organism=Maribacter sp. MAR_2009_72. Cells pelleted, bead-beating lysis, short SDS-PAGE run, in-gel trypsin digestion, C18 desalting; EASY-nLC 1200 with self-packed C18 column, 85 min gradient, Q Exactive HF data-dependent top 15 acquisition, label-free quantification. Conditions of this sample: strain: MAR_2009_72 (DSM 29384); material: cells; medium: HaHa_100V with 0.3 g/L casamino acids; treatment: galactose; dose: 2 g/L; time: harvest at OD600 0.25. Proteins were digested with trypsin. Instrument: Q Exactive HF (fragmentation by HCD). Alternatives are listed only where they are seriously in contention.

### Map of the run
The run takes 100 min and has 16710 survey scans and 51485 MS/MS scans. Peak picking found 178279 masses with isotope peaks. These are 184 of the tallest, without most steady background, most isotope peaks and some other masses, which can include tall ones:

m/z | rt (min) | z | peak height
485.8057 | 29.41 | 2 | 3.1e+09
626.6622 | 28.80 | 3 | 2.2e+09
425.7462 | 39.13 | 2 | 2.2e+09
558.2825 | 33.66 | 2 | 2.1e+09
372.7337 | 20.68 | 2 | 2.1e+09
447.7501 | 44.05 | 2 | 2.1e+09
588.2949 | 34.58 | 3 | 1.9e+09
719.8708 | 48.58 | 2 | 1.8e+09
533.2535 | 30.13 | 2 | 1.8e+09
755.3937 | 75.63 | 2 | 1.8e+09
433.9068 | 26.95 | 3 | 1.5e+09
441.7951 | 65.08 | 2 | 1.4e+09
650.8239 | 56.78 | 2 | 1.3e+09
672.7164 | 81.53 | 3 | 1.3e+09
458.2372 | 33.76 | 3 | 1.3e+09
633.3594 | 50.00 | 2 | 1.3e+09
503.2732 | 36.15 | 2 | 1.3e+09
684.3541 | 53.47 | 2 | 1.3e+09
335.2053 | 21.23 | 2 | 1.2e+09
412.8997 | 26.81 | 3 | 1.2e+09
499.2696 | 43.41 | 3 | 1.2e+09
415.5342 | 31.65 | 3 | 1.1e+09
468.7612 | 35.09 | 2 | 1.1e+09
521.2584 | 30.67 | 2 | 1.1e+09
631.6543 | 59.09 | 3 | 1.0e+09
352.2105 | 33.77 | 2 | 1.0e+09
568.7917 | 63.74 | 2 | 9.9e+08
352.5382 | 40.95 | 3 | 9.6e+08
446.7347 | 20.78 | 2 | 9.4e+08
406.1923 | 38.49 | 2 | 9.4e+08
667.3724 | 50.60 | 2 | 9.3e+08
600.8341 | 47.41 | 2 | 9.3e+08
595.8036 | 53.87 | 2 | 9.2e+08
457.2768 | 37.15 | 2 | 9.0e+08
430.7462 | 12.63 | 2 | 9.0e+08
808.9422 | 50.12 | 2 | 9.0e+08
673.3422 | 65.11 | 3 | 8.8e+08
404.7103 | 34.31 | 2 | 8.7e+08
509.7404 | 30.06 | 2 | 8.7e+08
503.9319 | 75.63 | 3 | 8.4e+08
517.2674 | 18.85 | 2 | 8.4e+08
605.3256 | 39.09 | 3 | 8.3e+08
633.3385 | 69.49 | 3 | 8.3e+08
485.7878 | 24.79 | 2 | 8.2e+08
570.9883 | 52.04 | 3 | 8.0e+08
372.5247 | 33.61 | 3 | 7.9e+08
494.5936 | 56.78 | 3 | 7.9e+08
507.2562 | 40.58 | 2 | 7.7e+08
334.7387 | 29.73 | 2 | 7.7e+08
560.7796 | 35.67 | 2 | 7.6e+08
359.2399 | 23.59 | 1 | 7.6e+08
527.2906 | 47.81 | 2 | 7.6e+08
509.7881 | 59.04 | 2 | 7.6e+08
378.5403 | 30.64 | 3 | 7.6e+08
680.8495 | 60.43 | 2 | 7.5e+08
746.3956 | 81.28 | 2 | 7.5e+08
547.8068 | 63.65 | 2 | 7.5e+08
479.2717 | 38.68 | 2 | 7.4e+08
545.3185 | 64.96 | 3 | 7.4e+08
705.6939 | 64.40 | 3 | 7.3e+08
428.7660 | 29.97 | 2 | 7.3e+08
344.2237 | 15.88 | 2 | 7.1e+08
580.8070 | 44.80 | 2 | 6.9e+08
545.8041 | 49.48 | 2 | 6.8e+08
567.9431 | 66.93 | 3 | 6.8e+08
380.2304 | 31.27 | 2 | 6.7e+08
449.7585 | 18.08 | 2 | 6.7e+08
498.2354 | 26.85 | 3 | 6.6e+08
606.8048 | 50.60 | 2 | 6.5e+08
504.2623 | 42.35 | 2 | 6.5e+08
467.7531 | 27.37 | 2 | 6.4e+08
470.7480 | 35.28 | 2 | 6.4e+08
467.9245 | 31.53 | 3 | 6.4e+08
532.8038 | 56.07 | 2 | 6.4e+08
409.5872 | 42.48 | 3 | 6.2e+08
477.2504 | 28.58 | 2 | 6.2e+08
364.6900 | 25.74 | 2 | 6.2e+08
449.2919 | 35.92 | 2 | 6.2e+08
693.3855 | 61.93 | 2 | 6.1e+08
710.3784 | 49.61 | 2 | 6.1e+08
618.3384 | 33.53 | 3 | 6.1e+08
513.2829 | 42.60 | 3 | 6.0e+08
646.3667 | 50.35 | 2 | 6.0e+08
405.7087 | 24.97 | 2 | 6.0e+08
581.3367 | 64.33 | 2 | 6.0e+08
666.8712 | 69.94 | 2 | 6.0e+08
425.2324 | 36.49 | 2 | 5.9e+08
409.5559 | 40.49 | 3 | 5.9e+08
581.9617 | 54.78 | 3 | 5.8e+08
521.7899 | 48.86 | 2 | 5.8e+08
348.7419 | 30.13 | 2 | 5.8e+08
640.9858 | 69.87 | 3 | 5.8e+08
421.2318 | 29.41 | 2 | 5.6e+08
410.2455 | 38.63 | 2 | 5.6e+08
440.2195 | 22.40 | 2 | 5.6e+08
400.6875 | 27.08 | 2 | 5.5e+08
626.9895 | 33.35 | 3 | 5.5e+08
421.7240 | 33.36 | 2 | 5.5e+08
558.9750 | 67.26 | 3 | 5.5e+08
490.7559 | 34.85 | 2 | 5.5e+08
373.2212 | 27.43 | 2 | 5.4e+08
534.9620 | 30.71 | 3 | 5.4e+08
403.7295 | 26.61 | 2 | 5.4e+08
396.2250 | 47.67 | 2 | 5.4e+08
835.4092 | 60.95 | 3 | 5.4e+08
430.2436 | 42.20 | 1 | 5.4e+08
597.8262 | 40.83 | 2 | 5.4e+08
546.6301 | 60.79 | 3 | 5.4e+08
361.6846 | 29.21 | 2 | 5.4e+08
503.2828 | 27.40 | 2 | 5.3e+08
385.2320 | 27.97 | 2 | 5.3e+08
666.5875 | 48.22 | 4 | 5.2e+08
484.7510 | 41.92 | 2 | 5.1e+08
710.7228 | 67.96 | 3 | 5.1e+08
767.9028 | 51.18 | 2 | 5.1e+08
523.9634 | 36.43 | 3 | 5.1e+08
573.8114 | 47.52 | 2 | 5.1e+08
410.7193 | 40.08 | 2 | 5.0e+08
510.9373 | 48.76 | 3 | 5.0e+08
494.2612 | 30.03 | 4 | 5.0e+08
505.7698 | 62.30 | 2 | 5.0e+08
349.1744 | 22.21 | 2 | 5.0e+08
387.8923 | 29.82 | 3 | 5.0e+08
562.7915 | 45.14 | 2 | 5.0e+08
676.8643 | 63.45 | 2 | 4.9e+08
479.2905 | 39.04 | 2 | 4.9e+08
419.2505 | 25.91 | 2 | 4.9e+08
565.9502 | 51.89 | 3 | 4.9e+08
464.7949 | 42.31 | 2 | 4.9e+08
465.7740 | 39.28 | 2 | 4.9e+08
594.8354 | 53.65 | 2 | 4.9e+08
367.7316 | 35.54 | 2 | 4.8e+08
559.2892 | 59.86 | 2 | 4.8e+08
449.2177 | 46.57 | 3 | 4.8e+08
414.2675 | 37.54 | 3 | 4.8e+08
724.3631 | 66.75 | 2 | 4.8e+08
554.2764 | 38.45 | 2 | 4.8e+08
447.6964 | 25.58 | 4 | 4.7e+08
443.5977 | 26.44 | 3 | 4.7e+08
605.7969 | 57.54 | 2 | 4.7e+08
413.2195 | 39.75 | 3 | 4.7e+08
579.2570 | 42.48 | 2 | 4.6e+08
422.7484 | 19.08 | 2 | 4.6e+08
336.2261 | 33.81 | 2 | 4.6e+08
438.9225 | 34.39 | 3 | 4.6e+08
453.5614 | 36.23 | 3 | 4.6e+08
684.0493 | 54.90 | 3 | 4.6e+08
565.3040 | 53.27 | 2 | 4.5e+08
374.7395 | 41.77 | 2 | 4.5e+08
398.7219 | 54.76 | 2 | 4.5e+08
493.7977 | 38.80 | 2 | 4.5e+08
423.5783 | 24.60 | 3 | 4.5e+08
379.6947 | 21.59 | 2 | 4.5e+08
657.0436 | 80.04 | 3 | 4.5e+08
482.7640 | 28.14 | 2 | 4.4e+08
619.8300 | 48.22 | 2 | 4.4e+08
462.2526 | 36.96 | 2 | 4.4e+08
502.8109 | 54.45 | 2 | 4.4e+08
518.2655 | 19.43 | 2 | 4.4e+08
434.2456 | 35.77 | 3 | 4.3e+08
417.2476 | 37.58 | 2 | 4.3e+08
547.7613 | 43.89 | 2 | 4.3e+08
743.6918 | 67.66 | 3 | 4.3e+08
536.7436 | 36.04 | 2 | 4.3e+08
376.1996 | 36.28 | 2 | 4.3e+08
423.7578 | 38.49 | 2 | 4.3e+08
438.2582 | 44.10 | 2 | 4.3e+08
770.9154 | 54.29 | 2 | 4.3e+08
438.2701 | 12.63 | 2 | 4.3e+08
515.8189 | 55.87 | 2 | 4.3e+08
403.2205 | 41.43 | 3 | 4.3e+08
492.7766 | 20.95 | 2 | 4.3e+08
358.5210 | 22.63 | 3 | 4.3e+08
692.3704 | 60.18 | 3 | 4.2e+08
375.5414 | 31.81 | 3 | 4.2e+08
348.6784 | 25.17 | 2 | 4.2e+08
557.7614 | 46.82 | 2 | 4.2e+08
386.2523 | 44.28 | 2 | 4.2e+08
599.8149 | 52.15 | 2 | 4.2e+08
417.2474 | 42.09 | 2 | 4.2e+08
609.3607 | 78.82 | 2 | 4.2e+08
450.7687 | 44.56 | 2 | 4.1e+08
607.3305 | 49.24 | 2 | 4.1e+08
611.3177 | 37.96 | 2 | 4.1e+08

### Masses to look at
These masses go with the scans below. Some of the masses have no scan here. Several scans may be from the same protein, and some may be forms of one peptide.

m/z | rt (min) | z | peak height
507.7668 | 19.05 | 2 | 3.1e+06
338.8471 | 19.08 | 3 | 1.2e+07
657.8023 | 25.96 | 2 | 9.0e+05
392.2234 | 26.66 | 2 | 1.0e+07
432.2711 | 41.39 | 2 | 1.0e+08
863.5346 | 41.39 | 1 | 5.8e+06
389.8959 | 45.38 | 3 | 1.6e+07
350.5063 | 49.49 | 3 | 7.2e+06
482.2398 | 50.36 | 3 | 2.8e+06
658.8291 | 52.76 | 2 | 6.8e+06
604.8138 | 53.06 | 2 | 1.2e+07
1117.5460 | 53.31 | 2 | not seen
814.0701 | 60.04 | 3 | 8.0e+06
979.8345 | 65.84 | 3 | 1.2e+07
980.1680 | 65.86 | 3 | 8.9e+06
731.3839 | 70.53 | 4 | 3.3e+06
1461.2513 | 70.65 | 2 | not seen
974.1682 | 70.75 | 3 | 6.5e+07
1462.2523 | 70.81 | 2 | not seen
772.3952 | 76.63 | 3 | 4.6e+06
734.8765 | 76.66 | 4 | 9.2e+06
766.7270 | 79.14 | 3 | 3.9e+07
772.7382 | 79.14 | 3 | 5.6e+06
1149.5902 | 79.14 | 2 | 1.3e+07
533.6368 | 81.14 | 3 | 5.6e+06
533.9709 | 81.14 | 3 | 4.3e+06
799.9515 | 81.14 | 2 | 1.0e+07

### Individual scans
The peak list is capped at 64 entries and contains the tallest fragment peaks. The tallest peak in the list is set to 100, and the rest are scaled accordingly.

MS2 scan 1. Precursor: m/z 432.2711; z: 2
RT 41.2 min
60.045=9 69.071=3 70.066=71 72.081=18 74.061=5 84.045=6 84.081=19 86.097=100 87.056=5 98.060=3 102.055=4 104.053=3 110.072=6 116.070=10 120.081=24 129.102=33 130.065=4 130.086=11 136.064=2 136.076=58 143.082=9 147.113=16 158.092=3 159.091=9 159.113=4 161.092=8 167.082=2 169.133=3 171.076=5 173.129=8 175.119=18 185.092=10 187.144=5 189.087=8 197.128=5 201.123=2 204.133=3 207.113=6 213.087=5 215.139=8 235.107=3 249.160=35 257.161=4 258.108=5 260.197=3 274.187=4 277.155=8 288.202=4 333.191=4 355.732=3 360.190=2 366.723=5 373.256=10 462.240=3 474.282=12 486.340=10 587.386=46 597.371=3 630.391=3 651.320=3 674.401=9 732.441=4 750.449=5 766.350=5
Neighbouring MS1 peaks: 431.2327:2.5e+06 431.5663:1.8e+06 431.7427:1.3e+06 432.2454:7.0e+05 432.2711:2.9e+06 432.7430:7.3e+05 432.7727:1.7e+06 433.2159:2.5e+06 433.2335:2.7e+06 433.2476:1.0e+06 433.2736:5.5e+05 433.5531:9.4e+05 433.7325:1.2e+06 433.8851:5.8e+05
Explained peaks: {"y1": 175.119, "y2": 274.187, "y3": 373.256, "y4": 486.340, "y5": 587.386, "y6": 750.449, "b2": 277.155, "y1-NH3": 158.092, "y2-NH3": 257.161, "y6-H2O": 732.441, "y6-H2O++": 366.723, "b3-H2O": 360.190, "a2": 249.160, "TL-CO internal": 187.144, "TL-H2O internal": 197.128, "TL internal": 215.139, "Imm-V": 72.081, "Imm-T": 74.061, "Imm-L/I": 86.097, "Imm-Y": 136.076}
Best candidate: LYTLVVR
Confidence in the match: 0.99
Close rivals: nothing close

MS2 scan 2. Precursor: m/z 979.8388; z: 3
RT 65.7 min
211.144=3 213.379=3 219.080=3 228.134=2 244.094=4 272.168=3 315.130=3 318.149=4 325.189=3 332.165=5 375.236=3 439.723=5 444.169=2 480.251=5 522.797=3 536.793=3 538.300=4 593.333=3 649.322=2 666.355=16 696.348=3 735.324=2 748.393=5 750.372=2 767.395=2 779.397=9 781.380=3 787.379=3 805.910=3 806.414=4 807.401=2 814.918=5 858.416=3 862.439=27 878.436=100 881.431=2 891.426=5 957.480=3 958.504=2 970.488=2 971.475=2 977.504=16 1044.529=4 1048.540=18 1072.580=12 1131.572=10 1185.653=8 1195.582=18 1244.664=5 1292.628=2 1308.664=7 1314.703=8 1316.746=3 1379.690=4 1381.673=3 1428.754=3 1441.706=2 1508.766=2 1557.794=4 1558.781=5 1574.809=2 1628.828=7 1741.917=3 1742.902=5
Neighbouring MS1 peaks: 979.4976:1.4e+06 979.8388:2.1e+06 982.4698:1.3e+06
Explained peaks: {"y3": 375.236, "y4": 538.300, "y5": 666.355, "y6": 781.380, "y7": 878.436, "y7++": 439.723, "y8": 977.504, "y9": 1048.540, "y10": 1195.582, "y11": 1308.664, "y12": 1379.690, "y13": 1508.766, "b6": 748.393, "b7": 862.439, "b8++": 480.251, "b9": 1072.580, "b9++": 536.793, "b10": 1185.653, "b10++": 593.333, "b11": 1314.703, "b12": 1428.754, "b13": 1557.794, "b13++": 779.397, "b14": 1628.828, "b14++": 814.918, "b15": 1741.917, "b24++": 1381.673, "y5-NH3": 649.322, "y10-CH4SO": 1131.572, "y11-CH4SO": 1244.664, "y14-CH4SO": 1558.781, "b14-H2O++": 805.910, "b14-NH3++": 806.414, "b17-H2O++": 971.475, "PI internal": 211.144, "M(ox)A internal": 219.080, "LN internal": 228.134, "EN internal": 244.094, "NEA internal": 315.130, "M(ox)AV internal": 318.149, "LNP internal": 325.189, "AIM(ox) internal": 332.165, "ENEA internal": 444.169}
Best candidate: TFRETLNPILENEAIM(ox)AVPDQYSIR selected as M+1
Confidence in the match: 0.99
Close rivals: nothing close

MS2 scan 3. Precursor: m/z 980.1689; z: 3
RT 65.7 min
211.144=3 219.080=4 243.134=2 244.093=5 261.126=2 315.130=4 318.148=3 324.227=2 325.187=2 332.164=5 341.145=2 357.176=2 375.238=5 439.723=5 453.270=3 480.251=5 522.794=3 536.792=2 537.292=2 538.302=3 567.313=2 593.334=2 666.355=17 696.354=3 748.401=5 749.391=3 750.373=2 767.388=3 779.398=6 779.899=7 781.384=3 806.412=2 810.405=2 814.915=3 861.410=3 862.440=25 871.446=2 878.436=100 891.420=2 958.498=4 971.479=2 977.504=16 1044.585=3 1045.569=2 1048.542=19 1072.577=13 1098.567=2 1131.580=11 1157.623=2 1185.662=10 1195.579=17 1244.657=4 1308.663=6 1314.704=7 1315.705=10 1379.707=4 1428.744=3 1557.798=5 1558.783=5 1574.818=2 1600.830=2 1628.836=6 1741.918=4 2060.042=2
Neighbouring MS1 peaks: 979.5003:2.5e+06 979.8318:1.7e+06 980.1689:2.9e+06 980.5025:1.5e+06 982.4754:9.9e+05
Explained peaks: {"y3": 375.238, "y4": 538.302, "y5": 666.355, "y6": 781.384, "y7": 878.436, "y7++": 439.723, "y8": 977.504, "y9": 1048.542, "y10": 1195.579, "y11": 1308.663, "y12": 1379.707, "b6": 748.401, "b7": 862.440, "b8++": 480.251, "b9": 1072.577, "b9++": 536.792, "b10": 1185.662, "b10++": 593.334, "b11": 1314.704, "b12": 1428.744, "b13": 1557.798, "b13++": 779.398, "b14": 1628.836, "b14++": 814.915, "b15": 1741.918, "y7-NH3": 861.410, "y10-CH4SO": 1131.580, "y11-CH4SO": 1244.657, "y12-CH4SO": 1315.705, "y14-CH4SO": 1558.783, "b14-NH3++": 806.412, "b17-H2O++": 971.479, "a9": 1044.585, "a14": 1600.830, "PI internal": 211.144, "M(ox)A internal": 219.080, "LE internal": 243.134, "EN internal": 244.093, "IM(ox) internal": 261.126, "NEA internal": 315.130, "M(ox)AV internal": 318.148, "PIL internal": 324.227, "LNP internal": 325.187, "AIM(ox) internal": 332.164, "PDQ internal": 341.145, "LEN internal": 357.176, "PILE internal": 453.270, "PILEN internal": 567.313, "PILENE internal": 696.354, "b9++ isotope": 537.292, "b13++ isotope": 779.899}
Best candidate: TFRETLNPILENEAIM(ox)AVPDQYSIR selected as M+2
Confidence in the match: 0.99
Close rivals: nothing close

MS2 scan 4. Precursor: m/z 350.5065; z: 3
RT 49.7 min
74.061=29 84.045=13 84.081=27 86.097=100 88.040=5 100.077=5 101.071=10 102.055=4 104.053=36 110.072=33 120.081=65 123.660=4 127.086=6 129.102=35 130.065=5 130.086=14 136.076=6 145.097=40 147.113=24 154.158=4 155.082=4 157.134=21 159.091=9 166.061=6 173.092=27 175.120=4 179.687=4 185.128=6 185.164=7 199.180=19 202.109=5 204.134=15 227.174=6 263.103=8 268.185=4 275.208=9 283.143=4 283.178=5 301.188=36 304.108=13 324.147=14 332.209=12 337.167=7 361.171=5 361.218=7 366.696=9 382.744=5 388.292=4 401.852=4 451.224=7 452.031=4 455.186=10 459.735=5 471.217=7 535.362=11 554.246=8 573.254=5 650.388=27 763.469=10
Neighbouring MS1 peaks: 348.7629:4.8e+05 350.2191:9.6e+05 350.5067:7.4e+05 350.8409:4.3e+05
Explained peaks: {"y1": 147.113, "y1++": 74.061, "y2": 204.134, "y3": 301.188, "y6++": 366.696, "y7++": 459.735, "b3": 455.186, "y1-H2O": 129.102, "y1-NH3": 130.086, "y3-H2O": 283.178, "y7-NH3++": 451.224, "WHF internal": 471.217, "Imm-K-NH3": 84.081, "Imm-M": 104.053, "Imm-H": 110.072, "Imm-F": 120.081, "Imm-W": 159.091}
Best candidate: MWHFFPGK
Confidence in the match: 0.99
Close rivals: nothing close

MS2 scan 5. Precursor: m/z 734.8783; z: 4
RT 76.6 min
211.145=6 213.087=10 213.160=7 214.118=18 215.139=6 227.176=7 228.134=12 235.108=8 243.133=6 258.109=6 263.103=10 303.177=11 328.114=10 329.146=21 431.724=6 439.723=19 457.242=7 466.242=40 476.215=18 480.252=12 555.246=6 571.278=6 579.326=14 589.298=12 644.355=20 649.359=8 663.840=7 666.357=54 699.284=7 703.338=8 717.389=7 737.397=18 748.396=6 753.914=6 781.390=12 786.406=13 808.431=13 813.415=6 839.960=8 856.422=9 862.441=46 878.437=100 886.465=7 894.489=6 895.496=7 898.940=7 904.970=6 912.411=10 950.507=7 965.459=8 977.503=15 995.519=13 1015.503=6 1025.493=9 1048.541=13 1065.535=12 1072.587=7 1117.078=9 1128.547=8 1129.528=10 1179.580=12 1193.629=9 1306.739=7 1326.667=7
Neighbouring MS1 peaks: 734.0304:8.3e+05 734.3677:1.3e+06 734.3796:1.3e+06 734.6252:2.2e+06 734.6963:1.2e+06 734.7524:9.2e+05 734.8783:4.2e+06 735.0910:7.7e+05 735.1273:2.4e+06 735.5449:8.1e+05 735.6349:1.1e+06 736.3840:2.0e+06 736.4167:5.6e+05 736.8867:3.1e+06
Explained peaks: {"y5": 666.357, "y6": 781.390, "y7": 878.437, "y7++": 439.723, "y8": 977.503, "y9": 1048.541, "b6": 748.396, "b7": 862.441, "b7++": 431.724, "b8++": 480.252, "b9": 1072.587}
Best candidate: TFRETLNPILENEAIM(ox)AVPDQYSIR
Confidence in the match: 0.90
Close rivals: nothing close
Probably co-isolated: NVDFINPDDVQTATVLKDAAAASIYGAR (4+), giving b2 214.118, y3 303.177, b3 329.146, y4 466.242, b4 476.215, y5 579.326, b5 589.298, b6 703.338, y7 737.397, y8 808.431, y10 950.507, y11 1065.535, y12 1193.629

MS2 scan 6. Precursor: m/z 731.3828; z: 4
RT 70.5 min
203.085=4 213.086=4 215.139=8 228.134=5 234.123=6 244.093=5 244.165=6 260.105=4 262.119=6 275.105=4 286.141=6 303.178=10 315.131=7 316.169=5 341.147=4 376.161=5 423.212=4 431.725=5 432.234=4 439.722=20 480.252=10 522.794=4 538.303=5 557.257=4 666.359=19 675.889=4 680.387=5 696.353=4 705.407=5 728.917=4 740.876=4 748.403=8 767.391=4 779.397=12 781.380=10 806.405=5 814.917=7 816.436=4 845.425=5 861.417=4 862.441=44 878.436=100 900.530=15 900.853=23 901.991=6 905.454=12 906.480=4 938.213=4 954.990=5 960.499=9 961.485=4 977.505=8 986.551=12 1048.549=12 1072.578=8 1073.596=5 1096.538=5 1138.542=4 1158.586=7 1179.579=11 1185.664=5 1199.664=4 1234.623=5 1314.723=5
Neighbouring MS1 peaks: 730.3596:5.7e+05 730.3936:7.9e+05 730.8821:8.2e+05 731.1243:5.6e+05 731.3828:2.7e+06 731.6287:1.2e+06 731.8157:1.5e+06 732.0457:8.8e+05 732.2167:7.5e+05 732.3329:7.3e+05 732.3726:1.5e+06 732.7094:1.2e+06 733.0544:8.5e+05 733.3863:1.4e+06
Explained peaks: {"y4": 538.303, "y5": 666.359, "y6": 781.380, "y7": 878.436, "y7++": 439.722, "y8": 977.505, "y9": 1048.549, "y10": 1179.579, "b6": 748.403, "b7": 862.441, "b7++": 431.725, "b8++": 480.252, "b9": 1072.578, "b10": 1185.664, "b11": 1314.723, "b13++": 779.397, "b14++": 814.917, "y7-NH3": 861.417, "b7-NH3": 845.425, "b7-NH3++": 423.212, "b14-NH3++": 806.405, "MA internal": 203.085, "PD internal": 213.086, "TL internal": 215.139, "LN internal": 228.134, "EN internal": 244.093, "NEA internal": 315.131, "AIM internal": 316.169, "PDQ internal": 341.147, "PILENE internal": 696.353}
Best candidate: TFRETLNPILENEAIMAVPDQYSIR selected as M+2
Confidence in the match: 0.99
Close rivals: nothing close

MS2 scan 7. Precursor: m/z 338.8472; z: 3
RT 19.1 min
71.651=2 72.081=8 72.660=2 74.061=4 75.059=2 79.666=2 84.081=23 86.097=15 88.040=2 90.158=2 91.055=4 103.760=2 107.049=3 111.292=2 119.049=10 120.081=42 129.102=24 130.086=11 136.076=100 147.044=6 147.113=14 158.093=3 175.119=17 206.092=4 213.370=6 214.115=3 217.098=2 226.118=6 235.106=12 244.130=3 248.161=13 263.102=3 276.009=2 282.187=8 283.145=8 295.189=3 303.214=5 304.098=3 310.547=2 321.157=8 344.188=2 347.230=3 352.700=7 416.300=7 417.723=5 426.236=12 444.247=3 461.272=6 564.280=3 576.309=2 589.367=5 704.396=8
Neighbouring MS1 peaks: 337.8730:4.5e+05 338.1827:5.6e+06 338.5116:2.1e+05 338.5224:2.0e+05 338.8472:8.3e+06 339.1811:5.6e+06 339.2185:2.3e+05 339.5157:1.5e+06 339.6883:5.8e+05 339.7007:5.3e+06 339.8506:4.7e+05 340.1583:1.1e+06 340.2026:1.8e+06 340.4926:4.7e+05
Explained peaks: {"y1": 147.113, "y1++": 74.061, "y2": 248.161, "y3": 347.230, "y4": 461.272, "y5": 589.367, "y5++": 295.189, "y6": 704.396, "y6++": 352.700, "y7++": 426.236, "y1-H2O": 129.102, "y1-NH3": 130.086, "y4-NH3": 444.247, "y6-NH3++": 344.188, "y7-NH3++": 417.723, "a2": 283.145, "FD-CO internal": 235.106, "DK internal": 244.130, "FD internal": 263.102, "Imm-V": 72.081, "Imm-K-NH3": 84.081, "Imm-D": 88.040, "Imm-F": 120.081, "Imm-Y": 136.076}
Best candidate: YFDKNVTK
Confidence in the match: 0.99
Close rivals: nothing close

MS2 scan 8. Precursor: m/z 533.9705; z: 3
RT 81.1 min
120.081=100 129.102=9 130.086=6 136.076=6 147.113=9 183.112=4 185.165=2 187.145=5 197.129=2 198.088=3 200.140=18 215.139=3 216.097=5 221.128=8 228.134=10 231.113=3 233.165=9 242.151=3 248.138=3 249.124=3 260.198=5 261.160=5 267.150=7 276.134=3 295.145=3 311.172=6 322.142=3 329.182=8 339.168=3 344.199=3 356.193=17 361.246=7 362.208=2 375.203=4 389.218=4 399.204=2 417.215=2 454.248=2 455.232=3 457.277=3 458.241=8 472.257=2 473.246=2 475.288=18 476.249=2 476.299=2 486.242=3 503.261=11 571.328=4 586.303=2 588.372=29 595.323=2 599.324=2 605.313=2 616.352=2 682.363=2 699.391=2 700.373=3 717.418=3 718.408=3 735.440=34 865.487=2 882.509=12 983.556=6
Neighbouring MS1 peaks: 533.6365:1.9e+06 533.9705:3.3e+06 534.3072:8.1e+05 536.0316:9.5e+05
Explained peaks: {"y1": 147.113, "y2": 260.198, "y3": 361.246, "y4": 475.288, "y5": 588.372, "y6": 735.440, "y7": 882.509, "y8": 983.556, "b2": 228.134, "b3": 356.193, "b4": 503.261, "b5": 616.352, "y1-H2O": 129.102, "y1-NH3": 130.086, "y4-H2O": 457.277, "y6-NH3": 718.408, "y7-NH3": 865.487, "b3-NH3": 339.168, "b5-NH3": 599.324, "b6-NH3": 700.373, "a2": 200.140, "LT-CO internal": 187.145, "LT-H2O internal": 197.129, "NT-H2O internal": 198.088, "LT internal": 215.139, "NT internal": 216.097, "TF-CO internal": 221.128, "TF-H2O internal": 231.113, "FL-CO internal": 233.165, "LQ internal": 242.151, "QF-CO internal": 248.138, "TF internal": 249.124, "FL internal": 261.160, "FF-CO internal": 267.150, "QF internal": 276.134, "FF internal": 295.145, "INT-H2O internal": 311.172, "INT internal": 329.182, "FLT-H2O internal": 344.199, "FLT internal": 362.208, "FIN internal": 375.203, "LQF internal": 389.218, "FINT internal": 476.249, "Imm-F": 120.081}
Best candidate: NLQFLTFFINTIK selected as M+1
Confidence in the match: 0.99
Close rivals: nothing close

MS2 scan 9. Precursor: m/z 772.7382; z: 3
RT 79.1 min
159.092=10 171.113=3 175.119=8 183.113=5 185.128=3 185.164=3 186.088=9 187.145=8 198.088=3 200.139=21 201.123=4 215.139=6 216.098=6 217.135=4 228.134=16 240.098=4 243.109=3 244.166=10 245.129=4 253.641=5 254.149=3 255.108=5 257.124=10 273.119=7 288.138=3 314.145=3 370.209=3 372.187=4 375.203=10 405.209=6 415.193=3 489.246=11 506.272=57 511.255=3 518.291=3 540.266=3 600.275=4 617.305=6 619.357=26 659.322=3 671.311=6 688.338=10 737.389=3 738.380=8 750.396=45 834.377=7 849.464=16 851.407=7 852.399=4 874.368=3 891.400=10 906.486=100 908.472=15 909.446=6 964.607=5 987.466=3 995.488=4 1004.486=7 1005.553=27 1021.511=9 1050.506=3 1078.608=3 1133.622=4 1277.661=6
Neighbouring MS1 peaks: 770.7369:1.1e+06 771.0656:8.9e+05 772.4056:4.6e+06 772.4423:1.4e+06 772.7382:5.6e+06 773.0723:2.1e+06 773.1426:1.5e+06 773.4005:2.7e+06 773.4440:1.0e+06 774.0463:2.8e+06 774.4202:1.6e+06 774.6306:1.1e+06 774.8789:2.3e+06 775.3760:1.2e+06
Explained peaks: {"y1": 175.119, "y4": 506.272, "y4++": 253.641, "y5": 619.357, "b2": 228.134, "b3": 375.203, "b4": 489.246, "b5": 617.305, "b6": 688.338, "b7": 851.407, "b9": 1021.511, "b5-NH3": 600.275, "b6-NH3": 671.311, "b7-NH3": 834.377, "b8-NH3": 891.400, "b9-NH3": 1004.486, "a2": 200.139, "GSQ-H2O internal": 255.108, "GSQ internal": 273.119, "NQA internal": 314.145, "GSQV internal": 372.187}
Best candidate: NLFNQAYGIGSQVGVM(ox)LPFSR selected as M+2
Confidence in the match: 0.90
Close rivals: nothing close

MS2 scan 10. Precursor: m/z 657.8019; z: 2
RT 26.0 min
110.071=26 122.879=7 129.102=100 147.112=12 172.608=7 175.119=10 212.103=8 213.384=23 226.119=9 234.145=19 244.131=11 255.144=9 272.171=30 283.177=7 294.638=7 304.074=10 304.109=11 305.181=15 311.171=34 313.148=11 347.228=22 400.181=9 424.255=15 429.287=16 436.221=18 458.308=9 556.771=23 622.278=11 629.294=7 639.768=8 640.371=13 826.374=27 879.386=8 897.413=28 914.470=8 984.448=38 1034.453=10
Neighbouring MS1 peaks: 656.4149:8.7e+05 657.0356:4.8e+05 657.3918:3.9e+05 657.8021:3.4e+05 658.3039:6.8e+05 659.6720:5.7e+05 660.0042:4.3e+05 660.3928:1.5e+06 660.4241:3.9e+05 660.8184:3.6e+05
Explained peaks: {"y1": 147.112, "y2": 234.145, "y3": 305.181, "y4": 436.221, "y6": 622.278, "y8": 826.374, "y9": 897.413, "y10": 984.448, "y11++": 556.771, "b9": 879.386, "y1-H2O": 129.102, "b3-H2O": 313.148, "b4-H2O": 400.181}
Best candidate: SDKSAGFGEMASK
Confidence in the match: 0.99
Close rivals: nothing close

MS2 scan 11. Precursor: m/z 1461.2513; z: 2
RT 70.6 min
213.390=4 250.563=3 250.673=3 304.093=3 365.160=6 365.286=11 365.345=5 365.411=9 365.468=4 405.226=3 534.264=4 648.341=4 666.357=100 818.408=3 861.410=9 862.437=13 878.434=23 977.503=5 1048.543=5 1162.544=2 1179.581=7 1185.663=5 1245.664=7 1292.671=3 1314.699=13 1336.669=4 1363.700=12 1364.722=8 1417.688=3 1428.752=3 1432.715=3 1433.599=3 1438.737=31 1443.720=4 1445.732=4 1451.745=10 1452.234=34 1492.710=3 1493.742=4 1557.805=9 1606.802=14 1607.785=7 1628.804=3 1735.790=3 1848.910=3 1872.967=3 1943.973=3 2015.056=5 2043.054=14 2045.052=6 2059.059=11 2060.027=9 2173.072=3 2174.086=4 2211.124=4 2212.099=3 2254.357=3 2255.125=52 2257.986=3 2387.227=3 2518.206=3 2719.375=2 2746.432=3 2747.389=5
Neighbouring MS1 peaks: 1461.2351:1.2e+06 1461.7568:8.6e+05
Explained peaks: {"y5": 666.357, "y7": 878.434, "y8": 977.503, "y9": 1048.543, "y10": 1179.581, "y11": 1292.671, "y12": 1363.700, "y14": 1606.802, "y16": 1848.910, "y18": 2059.059, "y19": 2173.072, "y21": 2387.227, "y23++": 1336.669, "b3": 405.226, "b4": 534.264, "b7": 862.437, "b10": 1185.663, "b11": 1314.699, "b12": 1428.752, "b13": 1557.805, "b14": 1628.804, "b16": 1872.967, "b17": 1943.973, "b18": 2043.054, "b20": 2255.125, "y5-H2O": 648.341, "y7-NH3": 861.410, "y10-NH3": 1162.544, "a18": 2015.056, "precursor-H2O++": 1451.745, "precursor-NH3++": 1452.234, "y19 isotope": 2174.086}
Best candidate: TFRETLNPILENEAIMAVPDQYSIR selected as M+1
Confidence in the match: 0.99
Close rivals: nothing close

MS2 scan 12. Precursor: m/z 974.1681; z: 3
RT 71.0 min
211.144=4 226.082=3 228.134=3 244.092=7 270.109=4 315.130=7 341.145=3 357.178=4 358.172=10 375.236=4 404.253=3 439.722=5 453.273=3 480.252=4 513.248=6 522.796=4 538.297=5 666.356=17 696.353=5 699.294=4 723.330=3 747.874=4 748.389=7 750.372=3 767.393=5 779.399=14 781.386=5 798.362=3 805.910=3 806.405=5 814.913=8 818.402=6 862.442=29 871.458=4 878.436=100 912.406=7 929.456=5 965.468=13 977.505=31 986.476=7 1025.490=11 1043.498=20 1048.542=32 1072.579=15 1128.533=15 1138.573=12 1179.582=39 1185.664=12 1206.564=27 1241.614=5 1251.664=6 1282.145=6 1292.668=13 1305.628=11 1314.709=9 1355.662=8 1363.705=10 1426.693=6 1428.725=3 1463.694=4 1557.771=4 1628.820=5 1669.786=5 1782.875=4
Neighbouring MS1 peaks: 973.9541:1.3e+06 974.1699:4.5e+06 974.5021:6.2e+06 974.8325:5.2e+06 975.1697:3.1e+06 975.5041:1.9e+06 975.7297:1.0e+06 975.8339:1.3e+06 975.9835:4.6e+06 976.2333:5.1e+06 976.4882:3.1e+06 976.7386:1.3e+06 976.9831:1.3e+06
Against scan 5, the neutral mass is about 16.00 Da lighter. Shared peaks include that scan's b8++, b9, y5, y6, y7, y7++, y8 and y9.
Explained peaks: {"y3": 375.236, "y4": 538.297, "y5": 666.356, "y6": 781.386, "y7": 878.436, "y7++": 439.722, "y8": 977.505, "y9": 1048.542, "y10": 1179.582, "y11": 1292.668, "y12": 1363.705, "b7": 862.442, "b8++": 480.252, "b9": 1072.579, "b10": 1185.664, "b11": 1314.709, "b13++": 779.399, "b14": 1628.820, "b14++": 814.913, "b15++": 871.458, "b14-H2O++": 805.910, "b14-NH3++": 806.405, "PI internal": 211.144, "EN-H2O internal": 226.082, "LN internal": 228.134, "EN internal": 244.092, "NEA internal": 315.130, "PDQ internal": 341.145, "LEN internal": 357.178, "PILE internal": 453.273, "PILENE internal": 696.353}
Best candidate: TFRETLNPILENEAIMAVPDQYSIR
Confidence in the match: 0.99
Close rivals: nothing close
Probably co-isolated: DVGPDGTVYGGPMYYLSR (2+), giving y7 929.456, y8 986.476, y9 1043.498, y10 1206.564, y11 1305.628, y13 1463.694

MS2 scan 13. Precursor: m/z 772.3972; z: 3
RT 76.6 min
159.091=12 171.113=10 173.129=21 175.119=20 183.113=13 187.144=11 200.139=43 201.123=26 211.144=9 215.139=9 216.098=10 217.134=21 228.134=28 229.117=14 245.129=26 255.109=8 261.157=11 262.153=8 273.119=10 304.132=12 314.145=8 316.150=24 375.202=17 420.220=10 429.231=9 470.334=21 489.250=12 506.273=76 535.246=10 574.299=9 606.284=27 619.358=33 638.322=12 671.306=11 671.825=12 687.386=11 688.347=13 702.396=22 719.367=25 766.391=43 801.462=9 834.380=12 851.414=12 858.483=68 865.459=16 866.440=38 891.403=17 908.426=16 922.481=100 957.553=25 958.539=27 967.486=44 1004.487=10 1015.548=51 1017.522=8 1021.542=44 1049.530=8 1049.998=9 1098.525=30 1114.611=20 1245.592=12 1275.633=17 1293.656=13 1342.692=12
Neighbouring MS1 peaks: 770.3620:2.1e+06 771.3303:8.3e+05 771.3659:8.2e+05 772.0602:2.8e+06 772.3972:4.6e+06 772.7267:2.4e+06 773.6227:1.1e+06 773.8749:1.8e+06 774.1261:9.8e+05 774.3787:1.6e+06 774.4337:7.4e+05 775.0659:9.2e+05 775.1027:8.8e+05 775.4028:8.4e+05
Explained peaks: {"y1": 175.119, "y2": 262.153, "y4": 506.273, "y5": 619.358, "y6": 766.391, "y7": 865.459, "y8": 922.481, "y9": 1021.542, "y12": 1293.656, "b2": 228.134, "b3": 375.202, "b4": 489.250, "b6": 688.347, "b7": 851.414, "b8": 908.426, "y2-NH3": 245.129, "y6-CH4SO": 702.396, "y7-CH4SO": 801.462, "y8-CH4SO": 858.483, "y9-CH4SO": 957.553, "y12-H2O++": 638.322, "b6-NH3": 671.306, "b7-NH3": 834.380, "b8-NH3": 891.403, "b9-NH3": 1004.487, "a2": 200.139, "GI internal": 171.113, "LP internal": 211.144, "SQ internal": 216.098, "GSQ-H2O internal": 255.109, "LF internal": 261.157, "GSQ internal": 273.119, "GVM(ox) internal": 304.132, "NQA internal": 314.145}
Best candidate: NLFNQAYGIGSQVGVM(ox)LPFSR selected as M+1
Confidence in the match: 0.99
Close rivals: nothing close

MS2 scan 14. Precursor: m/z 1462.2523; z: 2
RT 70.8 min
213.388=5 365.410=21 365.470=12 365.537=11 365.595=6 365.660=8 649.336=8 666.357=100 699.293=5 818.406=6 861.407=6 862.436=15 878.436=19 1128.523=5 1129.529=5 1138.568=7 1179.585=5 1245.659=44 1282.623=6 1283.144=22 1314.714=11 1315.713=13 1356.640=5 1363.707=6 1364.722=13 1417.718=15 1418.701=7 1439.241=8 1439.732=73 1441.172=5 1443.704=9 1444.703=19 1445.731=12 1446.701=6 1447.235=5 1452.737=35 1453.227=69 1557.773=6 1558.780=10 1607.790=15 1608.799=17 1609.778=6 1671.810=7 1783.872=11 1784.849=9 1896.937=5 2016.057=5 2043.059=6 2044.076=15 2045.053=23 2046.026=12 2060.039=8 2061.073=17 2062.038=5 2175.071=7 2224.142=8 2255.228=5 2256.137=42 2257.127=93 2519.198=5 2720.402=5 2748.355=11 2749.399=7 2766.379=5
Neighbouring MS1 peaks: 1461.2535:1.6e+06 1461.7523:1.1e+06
Explained peaks: {"y5": 666.357, "y7": 878.436, "y10": 1179.585, "y12": 1363.707, "b7": 862.436, "b11": 1314.714, "b18": 2043.059, "y5-NH3": 649.336, "y7-NH3": 861.407, "b11 isotope": 1315.713, "y12 isotope": 1364.722, "b18 isotope": 2044.076}
Best candidate: TFRETLNPILENEAIMAVPDQYSIR selected as M+3
Confidence in the match: 0.75
Close rivals: TFRETLNPILEN(deam)EAIMAVPDQYSIR selected as M+2, probability 0.15
A deamidated peptide is hard to tell from a heavier isotope of the unmodified one.

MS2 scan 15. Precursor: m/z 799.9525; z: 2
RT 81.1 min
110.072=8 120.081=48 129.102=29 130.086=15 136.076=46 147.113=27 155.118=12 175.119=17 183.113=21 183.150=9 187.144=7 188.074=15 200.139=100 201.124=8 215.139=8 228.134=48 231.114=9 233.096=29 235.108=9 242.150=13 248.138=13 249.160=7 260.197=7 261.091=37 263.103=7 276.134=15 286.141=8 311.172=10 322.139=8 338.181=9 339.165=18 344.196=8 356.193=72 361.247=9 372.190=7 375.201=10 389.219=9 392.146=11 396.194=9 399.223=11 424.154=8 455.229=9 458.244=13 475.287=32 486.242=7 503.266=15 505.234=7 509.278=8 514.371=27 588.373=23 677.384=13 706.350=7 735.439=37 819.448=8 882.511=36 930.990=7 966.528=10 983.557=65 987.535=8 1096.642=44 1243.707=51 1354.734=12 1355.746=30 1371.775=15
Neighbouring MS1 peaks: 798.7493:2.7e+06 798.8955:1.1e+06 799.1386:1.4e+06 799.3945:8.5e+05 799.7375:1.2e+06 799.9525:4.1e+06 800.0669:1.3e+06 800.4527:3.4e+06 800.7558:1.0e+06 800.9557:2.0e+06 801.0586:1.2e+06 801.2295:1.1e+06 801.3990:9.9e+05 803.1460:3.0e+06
Explained peaks: {"y1": 147.113, "y2": 260.197, "y3": 361.247, "y4": 475.287, "y5": 588.373, "y6": 735.439, "y7": 882.511, "y8": 983.557, "y9": 1096.642, "y10": 1243.707, "y11": 1371.775, "b2": 228.134, "b3": 356.193, "b4": 503.266, "y1-H2O": 129.102, "y1-NH3": 130.086, "y8-NH3": 966.528, "y11-NH3": 1354.734, "y11-H2O++": 677.384, "b3-H2O": 338.181, "b3-NH3": 339.165, "a2": 200.139, "LT-CO internal": 187.144, "LT internal": 215.139, "LQ internal": 242.150, "QF-CO internal": 248.138, "QF internal": 276.134, "FIN internal": 375.201, "LQF internal": 389.219, "TFF internal": 396.194, "FLTF internal": 509.278, "Imm-F": 120.081}
Best candidate: NLQFLTFFINTIK
Confidence in the match: 0.99
Close rivals: nothing close

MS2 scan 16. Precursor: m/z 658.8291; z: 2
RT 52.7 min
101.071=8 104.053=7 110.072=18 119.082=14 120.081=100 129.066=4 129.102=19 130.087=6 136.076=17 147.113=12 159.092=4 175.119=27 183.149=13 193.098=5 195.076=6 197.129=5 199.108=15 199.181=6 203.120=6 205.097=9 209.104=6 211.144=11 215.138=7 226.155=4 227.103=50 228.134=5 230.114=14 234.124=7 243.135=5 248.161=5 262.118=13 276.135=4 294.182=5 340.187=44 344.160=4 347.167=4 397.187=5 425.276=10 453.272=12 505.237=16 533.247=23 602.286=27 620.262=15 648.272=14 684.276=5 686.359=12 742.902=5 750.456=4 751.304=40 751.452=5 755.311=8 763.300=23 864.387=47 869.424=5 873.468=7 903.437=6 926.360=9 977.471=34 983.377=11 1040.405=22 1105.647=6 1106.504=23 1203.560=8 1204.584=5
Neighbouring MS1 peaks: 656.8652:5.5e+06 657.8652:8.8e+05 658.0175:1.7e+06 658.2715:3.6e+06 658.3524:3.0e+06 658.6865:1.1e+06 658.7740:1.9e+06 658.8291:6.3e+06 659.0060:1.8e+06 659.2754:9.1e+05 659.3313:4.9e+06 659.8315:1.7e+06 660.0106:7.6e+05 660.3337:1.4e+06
Explained peaks: {"y1": 175.119, "y4": 505.237, "y5": 620.262, "y6": 751.304, "y7": 864.387, "y8": 977.471, "y9": 1106.504, "y10": 1203.560, "y10++": 602.286, "b2": 211.144, "b3": 340.187, "b4": 453.272, "a2": 183.149, "a4": 425.276, "Imm-M": 104.053}
Best candidate: IPEILMDNTDR
Confidence in the match: 0.99
Close rivals: nothing close

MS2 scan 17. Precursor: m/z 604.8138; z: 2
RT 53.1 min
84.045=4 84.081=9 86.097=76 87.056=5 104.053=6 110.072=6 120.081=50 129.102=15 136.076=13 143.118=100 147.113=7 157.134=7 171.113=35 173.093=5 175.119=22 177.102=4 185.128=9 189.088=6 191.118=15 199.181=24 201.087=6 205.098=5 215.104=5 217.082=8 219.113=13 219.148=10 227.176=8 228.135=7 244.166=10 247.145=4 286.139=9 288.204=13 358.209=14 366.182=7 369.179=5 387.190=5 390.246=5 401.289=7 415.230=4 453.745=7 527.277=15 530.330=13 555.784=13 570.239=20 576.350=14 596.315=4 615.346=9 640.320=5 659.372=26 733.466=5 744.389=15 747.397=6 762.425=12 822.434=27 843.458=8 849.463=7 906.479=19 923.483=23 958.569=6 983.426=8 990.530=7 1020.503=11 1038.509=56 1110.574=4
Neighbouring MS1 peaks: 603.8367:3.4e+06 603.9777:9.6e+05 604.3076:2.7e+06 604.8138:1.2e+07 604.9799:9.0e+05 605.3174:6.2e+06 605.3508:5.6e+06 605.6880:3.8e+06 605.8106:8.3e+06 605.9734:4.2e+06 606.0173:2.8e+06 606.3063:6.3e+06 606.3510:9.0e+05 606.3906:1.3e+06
Explained peaks: {"y1": 175.119, "y2": 288.204, "y3": 401.289, "y4": 530.330, "y5": 659.372, "y6": 822.434, "y7": 923.483, "y8": 1038.509, "b2": 171.113, "b3": 286.139, "b4": 387.190, "y8-H2O": 1020.503, "b4-H2O": 369.179, "a2": 143.118, "DT-CO internal": 189.088, "LL-CO internal": 199.181, "VD internal": 215.104, "DT internal": 217.082, "LL internal": 227.176, "Imm-E-H2O": 84.045, "Imm-L/I": 86.097, "Imm-Y": 136.076}
Best candidate: AVDTYEELLR
Confidence in the match: 0.90
Close rivals: nothing close

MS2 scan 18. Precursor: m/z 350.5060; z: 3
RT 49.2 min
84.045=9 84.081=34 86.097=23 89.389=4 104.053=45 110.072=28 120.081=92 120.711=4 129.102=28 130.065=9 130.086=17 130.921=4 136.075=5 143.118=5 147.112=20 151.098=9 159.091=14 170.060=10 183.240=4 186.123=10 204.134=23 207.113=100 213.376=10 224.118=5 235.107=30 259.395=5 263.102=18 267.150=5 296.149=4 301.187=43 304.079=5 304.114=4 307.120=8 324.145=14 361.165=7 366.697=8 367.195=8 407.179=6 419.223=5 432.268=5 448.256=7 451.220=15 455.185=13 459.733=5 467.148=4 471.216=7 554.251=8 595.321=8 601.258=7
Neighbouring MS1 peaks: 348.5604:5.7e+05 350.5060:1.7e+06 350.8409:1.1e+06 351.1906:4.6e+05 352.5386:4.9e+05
The same precursor as scan 4. Recurring here: scan 4's b3, y1, y2, y3, y6++ and y7++.
Explained peaks: {"y1": 147.112, "y2": 204.134, "y3": 301.187, "y3++": 151.098, "y4": 448.256, "y5": 595.321, "y6++": 366.697, "y7++": 459.733, "b3": 455.185, "y1-H2O": 129.102, "y1-NH3": 130.086, "y2-H2O": 186.123, "y7-NH3++": 451.220, "WH-CO internal": 296.149, "WH internal": 324.145, "WHF internal": 471.216, "Imm-K-NH3": 84.081, "Imm-M": 104.053, "Imm-H": 110.072, "Imm-F": 120.081, "Imm-W": 159.091}
Best candidate: MWHFFPGK
Confidence in the match: 0.99
Close rivals: nothing close

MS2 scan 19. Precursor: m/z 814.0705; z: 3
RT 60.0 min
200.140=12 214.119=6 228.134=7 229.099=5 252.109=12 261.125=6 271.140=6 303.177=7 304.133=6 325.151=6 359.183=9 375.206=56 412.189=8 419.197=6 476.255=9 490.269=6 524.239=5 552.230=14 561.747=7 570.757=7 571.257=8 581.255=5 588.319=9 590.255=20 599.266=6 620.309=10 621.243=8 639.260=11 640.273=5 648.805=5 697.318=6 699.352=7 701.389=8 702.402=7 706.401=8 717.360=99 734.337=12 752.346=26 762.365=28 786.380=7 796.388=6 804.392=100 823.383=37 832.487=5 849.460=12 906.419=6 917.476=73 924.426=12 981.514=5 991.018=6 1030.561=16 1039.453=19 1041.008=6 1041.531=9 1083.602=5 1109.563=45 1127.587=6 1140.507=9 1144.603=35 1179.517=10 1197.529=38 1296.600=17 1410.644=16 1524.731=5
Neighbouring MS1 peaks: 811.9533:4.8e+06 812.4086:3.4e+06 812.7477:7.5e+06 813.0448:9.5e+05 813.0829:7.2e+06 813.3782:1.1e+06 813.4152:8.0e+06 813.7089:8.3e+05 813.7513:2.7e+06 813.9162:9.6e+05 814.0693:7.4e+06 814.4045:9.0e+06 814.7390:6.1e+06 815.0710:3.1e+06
Explained peaks: {"y3": 375.206, "y4": 476.255, "y6": 620.309, "y7": 717.360, "y7++": 359.183, "y8": 804.392, "y9": 917.476, "y10": 1030.561, "y11": 1144.603, "b2": 252.109, "b4": 552.230, "b5": 639.260, "b6": 752.346, "b7": 823.383, "b8": 924.426, "b9": 1039.453, "b10": 1140.507, "b10++": 570.757, "b11": 1197.529, "b11++": 599.266, "b12": 1296.600, "b12++": 648.805, "b13": 1410.644, "b14++": 762.365, "y2-NH3": 261.125, "y7-H2O": 699.352, "y8-H2O": 786.380, "b6-H2O": 734.337, "b8-H2O": 906.419, "b10-H2O++": 561.747, "b11-H2O": 1179.517, "a4": 524.239, "NL-CO internal": 200.140, "VN internal": 214.119, "NL internal": 228.134, "PM internal": 229.099, "GVN internal": 271.140, "PGSTPM internal": 571.257}
Best candidate: HNNWSLATDTGVNLLSPGSTPMK
Confidence in the match: 0.99
Close rivals: nothing close

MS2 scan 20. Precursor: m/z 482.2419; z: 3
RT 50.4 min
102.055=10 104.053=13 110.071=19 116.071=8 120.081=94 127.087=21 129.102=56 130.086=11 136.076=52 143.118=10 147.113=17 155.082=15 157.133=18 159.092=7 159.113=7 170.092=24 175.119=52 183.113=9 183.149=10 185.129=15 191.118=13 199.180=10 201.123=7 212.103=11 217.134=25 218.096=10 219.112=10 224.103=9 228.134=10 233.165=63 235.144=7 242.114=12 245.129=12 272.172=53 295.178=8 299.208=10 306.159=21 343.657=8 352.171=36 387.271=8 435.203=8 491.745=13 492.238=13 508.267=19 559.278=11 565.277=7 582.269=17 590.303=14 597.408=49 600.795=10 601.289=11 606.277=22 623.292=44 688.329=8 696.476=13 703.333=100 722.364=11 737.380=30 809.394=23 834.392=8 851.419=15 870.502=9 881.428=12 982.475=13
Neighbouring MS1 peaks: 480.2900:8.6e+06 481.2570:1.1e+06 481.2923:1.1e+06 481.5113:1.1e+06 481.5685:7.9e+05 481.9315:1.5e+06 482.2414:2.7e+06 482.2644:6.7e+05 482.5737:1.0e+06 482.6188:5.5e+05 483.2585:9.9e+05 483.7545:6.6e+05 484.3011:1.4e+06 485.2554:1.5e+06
Explained peaks: {"y1": 175.119, "y2": 306.159, "y3": 435.203, "y4": 582.269, "y7": 881.428, "y8": 982.475, "y8++": 491.745, "y9++": 565.277, "y10++": 600.795, "b2": 245.129, "a2": 217.134, "Imm-E": 102.055, "Imm-M": 104.053, "Imm-F": 120.081}
Best candidate: PFAFTGNKFEMR
Confidence in the match: 0.99
Close rivals: nothing close

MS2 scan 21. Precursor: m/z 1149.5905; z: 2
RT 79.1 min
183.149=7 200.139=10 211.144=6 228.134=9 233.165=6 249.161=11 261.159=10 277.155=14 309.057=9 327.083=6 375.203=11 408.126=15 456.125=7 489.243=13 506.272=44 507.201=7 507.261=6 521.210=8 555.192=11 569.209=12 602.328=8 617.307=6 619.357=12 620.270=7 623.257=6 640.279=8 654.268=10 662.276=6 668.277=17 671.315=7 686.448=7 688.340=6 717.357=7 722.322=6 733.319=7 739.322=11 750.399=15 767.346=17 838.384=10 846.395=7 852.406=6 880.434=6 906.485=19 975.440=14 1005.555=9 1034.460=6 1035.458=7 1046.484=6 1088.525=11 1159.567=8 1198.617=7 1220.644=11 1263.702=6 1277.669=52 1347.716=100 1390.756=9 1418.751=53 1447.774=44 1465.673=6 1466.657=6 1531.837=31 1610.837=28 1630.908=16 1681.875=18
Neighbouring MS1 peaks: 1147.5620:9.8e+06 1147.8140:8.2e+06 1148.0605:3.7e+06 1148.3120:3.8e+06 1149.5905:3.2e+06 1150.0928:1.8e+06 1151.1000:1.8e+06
Explained peaks: {"y4": 506.272, "y5": 619.357, "y6": 750.399, "y8": 906.485, "y9": 1005.555, "y11": 1220.644, "y12": 1277.669, "y13": 1390.756, "y14": 1447.774, "y15": 1610.837, "y16": 1681.875, "b2": 228.134, "b3": 375.203, "b4": 489.243, "b5": 617.307, "b6": 688.340, "y5-NH3": 602.328, "b6-NH3": 671.315, "a2": 200.139}
Best candidate: NLFNQAYGIGSQVGVMLPFSR
Confidence in the match: 0.99
Close rivals: nothing close

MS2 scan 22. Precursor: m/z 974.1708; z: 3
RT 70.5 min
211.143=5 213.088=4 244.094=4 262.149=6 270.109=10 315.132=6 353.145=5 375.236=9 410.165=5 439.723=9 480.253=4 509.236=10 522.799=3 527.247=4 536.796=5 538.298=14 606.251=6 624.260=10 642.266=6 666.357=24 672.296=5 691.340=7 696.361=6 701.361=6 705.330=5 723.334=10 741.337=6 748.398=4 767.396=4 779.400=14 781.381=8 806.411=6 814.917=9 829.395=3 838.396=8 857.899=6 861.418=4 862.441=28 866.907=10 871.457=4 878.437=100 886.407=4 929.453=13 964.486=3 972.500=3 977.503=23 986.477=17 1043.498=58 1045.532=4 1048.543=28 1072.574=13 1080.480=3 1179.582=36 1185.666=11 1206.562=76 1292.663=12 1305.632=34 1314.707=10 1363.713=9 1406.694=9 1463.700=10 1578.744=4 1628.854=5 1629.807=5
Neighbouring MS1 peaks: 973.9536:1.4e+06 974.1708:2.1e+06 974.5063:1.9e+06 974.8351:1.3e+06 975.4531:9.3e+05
The same precursor as scan 12. The peaks in common include scan 12's y6, y7, y7++, y8, y9, y10, y11 and y12.
Explained peaks: {"y3": 375.236, "y4": 538.298, "y5": 666.357, "y6": 781.381, "y7": 878.437, "y7++": 439.723, "y8": 977.503, "y9": 1048.543, "y10": 1179.582, "y11": 1292.663, "y12": 1363.713, "b6": 748.398, "b7": 862.441, "b8++": 480.253, "b9": 1072.574, "b9++": 536.796, "b10": 1185.666, "b11": 1314.707, "b13++": 779.400, "b14++": 814.917, "b15++": 871.457, "b17++": 972.500, "y7-NH3": 861.418, "b14-NH3++": 806.411, "PI internal": 211.143, "PD internal": 213.088, "EN internal": 244.094, "NEA internal": 315.132, "PILENE internal": 696.361}
Best candidate: TFRETLNPILENEAIMAVPDQYSIR
Confidence in the match: 0.99
Close rivals: nothing close
Probably co-isolated: DVGPDGTVYGGPMYYLSR (2+), giving y2 262.149, y5 701.361, b8 741.337, y7 929.453, y8 986.477, y9 1043.498, y10 1206.562, y11 1305.632, y13 1463.700

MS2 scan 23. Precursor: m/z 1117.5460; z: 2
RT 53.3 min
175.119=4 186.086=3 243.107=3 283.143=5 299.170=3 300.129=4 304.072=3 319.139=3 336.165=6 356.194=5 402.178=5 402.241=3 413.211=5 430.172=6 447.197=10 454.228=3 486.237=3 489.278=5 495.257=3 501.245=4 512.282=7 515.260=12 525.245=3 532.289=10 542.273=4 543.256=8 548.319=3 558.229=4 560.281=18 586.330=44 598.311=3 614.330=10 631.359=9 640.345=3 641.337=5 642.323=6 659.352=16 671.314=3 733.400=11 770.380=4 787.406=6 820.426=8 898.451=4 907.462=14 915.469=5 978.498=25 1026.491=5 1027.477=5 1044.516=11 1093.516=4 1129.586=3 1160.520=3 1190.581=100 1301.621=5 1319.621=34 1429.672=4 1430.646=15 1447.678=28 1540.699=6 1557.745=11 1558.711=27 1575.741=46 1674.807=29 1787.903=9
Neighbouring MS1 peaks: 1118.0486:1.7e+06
Explained peaks: {"y1": 175.119, "y4": 402.241, "y5": 489.278, "y6": 586.330, "y7": 733.400, "y8": 820.426, "y9": 907.462, "y10": 978.498, "y11": 1093.516, "y12": 1190.581, "y13": 1319.621, "y14": 1447.678, "y15": 1575.741, "y16": 1674.807, "y17": 1787.903, "b4": 319.139, "b5": 447.197, "b6": 560.281, "b7": 659.352, "b8": 787.406, "b9": 915.469, "b10": 1044.516, "y13-H2O": 1301.621, "y14-H2O": 1429.672, "y14-NH3": 1430.646, "y15-H2O": 1557.745, "y15-NH3": 1558.711, "b5-NH3": 430.172, "b6-H2O": 542.273, "b6-NH3": 543.256, "b7-H2O": 641.337, "b7-NH3": 642.323, "b8-NH3": 770.380, "b9-NH3": 898.451, "b10-H2O": 1026.491, "b10-NH3": 1027.477, "a6": 532.289, "a7": 631.359, "GQ internal": 186.086, "GGQ internal": 243.107, "GQL internal": 299.170, "GGGQ internal": 300.129, "VQQ internal": 356.194}
Best candidate: FGGGQLVQQEPDASSFPSGGIR
Confidence in the match: 0.99
Close rivals: nothing close

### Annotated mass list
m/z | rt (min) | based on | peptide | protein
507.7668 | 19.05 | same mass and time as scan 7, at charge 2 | YFDKNVTK | a variant or close relative of Glutamine synthetase (A0ABY0UMA8)
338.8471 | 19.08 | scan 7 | YFDKNVTK | a variant or close relative of Glutamine synthetase (A0ABY0UMA8)
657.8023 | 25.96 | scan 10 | SDKSAGFGEMASK | -
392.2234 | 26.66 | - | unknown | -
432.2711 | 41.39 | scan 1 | LYTLVVR | -
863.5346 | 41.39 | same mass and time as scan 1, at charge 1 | LYTLVVR | -
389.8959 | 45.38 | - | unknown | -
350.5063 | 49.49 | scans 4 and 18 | MWHFFPGK | -
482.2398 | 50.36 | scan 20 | PFAFTGNKFEMR | Glutamine synthetase (A0ABY0UMA8)
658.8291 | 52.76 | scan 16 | IPEILMDNTDR | Glutamine synthetase (A0ABY0UMA8)
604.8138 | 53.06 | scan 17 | AVDTYEELLR | -
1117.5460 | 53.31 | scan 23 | FGGGQLVQQEPDASSFPSGGIR | Glutamine synthetase (A0ABY0UMA8)
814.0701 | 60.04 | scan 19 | HNNWSLATDTGVNLLSPGSTPMK | a variant or close relative of Glutamine synthetase (A0ABY0UMA8)
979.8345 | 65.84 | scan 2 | TFRETLNPILENEAIM(ox)AVPDQYSIR selected as M+1 | -
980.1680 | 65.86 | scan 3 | TFRETLNPILENEAIM(ox)AVPDQYSIR selected as M+2 | -
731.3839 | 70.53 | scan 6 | TFRETLNPILENEAIMAVPDQYSIR selected as M+2 | -
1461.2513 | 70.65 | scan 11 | TFRETLNPILENEAIMAVPDQYSIR selected as M+1 | -
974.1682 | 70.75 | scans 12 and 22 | TFRETLNPILENEAIMAVPDQYSIR | -
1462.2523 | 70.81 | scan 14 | TFRETLNPILENEAIMAVPDQYSIR selected as M+3 (uncertain) | -
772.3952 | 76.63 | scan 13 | NLFNQAYGIGSQVGVM(ox)LPFSR selected as M+1 | -
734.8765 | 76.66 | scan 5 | TFRETLNPILENEAIM(ox)AVPDQYSIR | -
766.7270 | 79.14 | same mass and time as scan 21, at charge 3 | NLFNQAYGIGSQVGVMLPFSR | -
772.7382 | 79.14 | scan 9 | NLFNQAYGIGSQVGVM(ox)LPFSR selected as M+2 | -
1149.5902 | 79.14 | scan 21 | NLFNQAYGIGSQVGVMLPFSR | -
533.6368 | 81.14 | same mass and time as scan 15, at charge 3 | NLQFLTFFINTIK | Glutamine synthetase (A0ABY0UMA8)
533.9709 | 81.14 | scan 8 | NLQFLTFFINTIK selected as M+1 | Glutamine synthetase (A0ABY0UMA8)
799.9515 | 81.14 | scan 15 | NLQFLTFFINTIK | Glutamine synthetase (A0ABY0UMA8)

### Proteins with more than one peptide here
- Scans 7, 8, 15, 16, 19, 20 and 23: 6 peptides of Glutamine synthetase (SAMN05192545_2333, A0ABY0UMA8, Maribacter dokdonensis) or of its close relatives.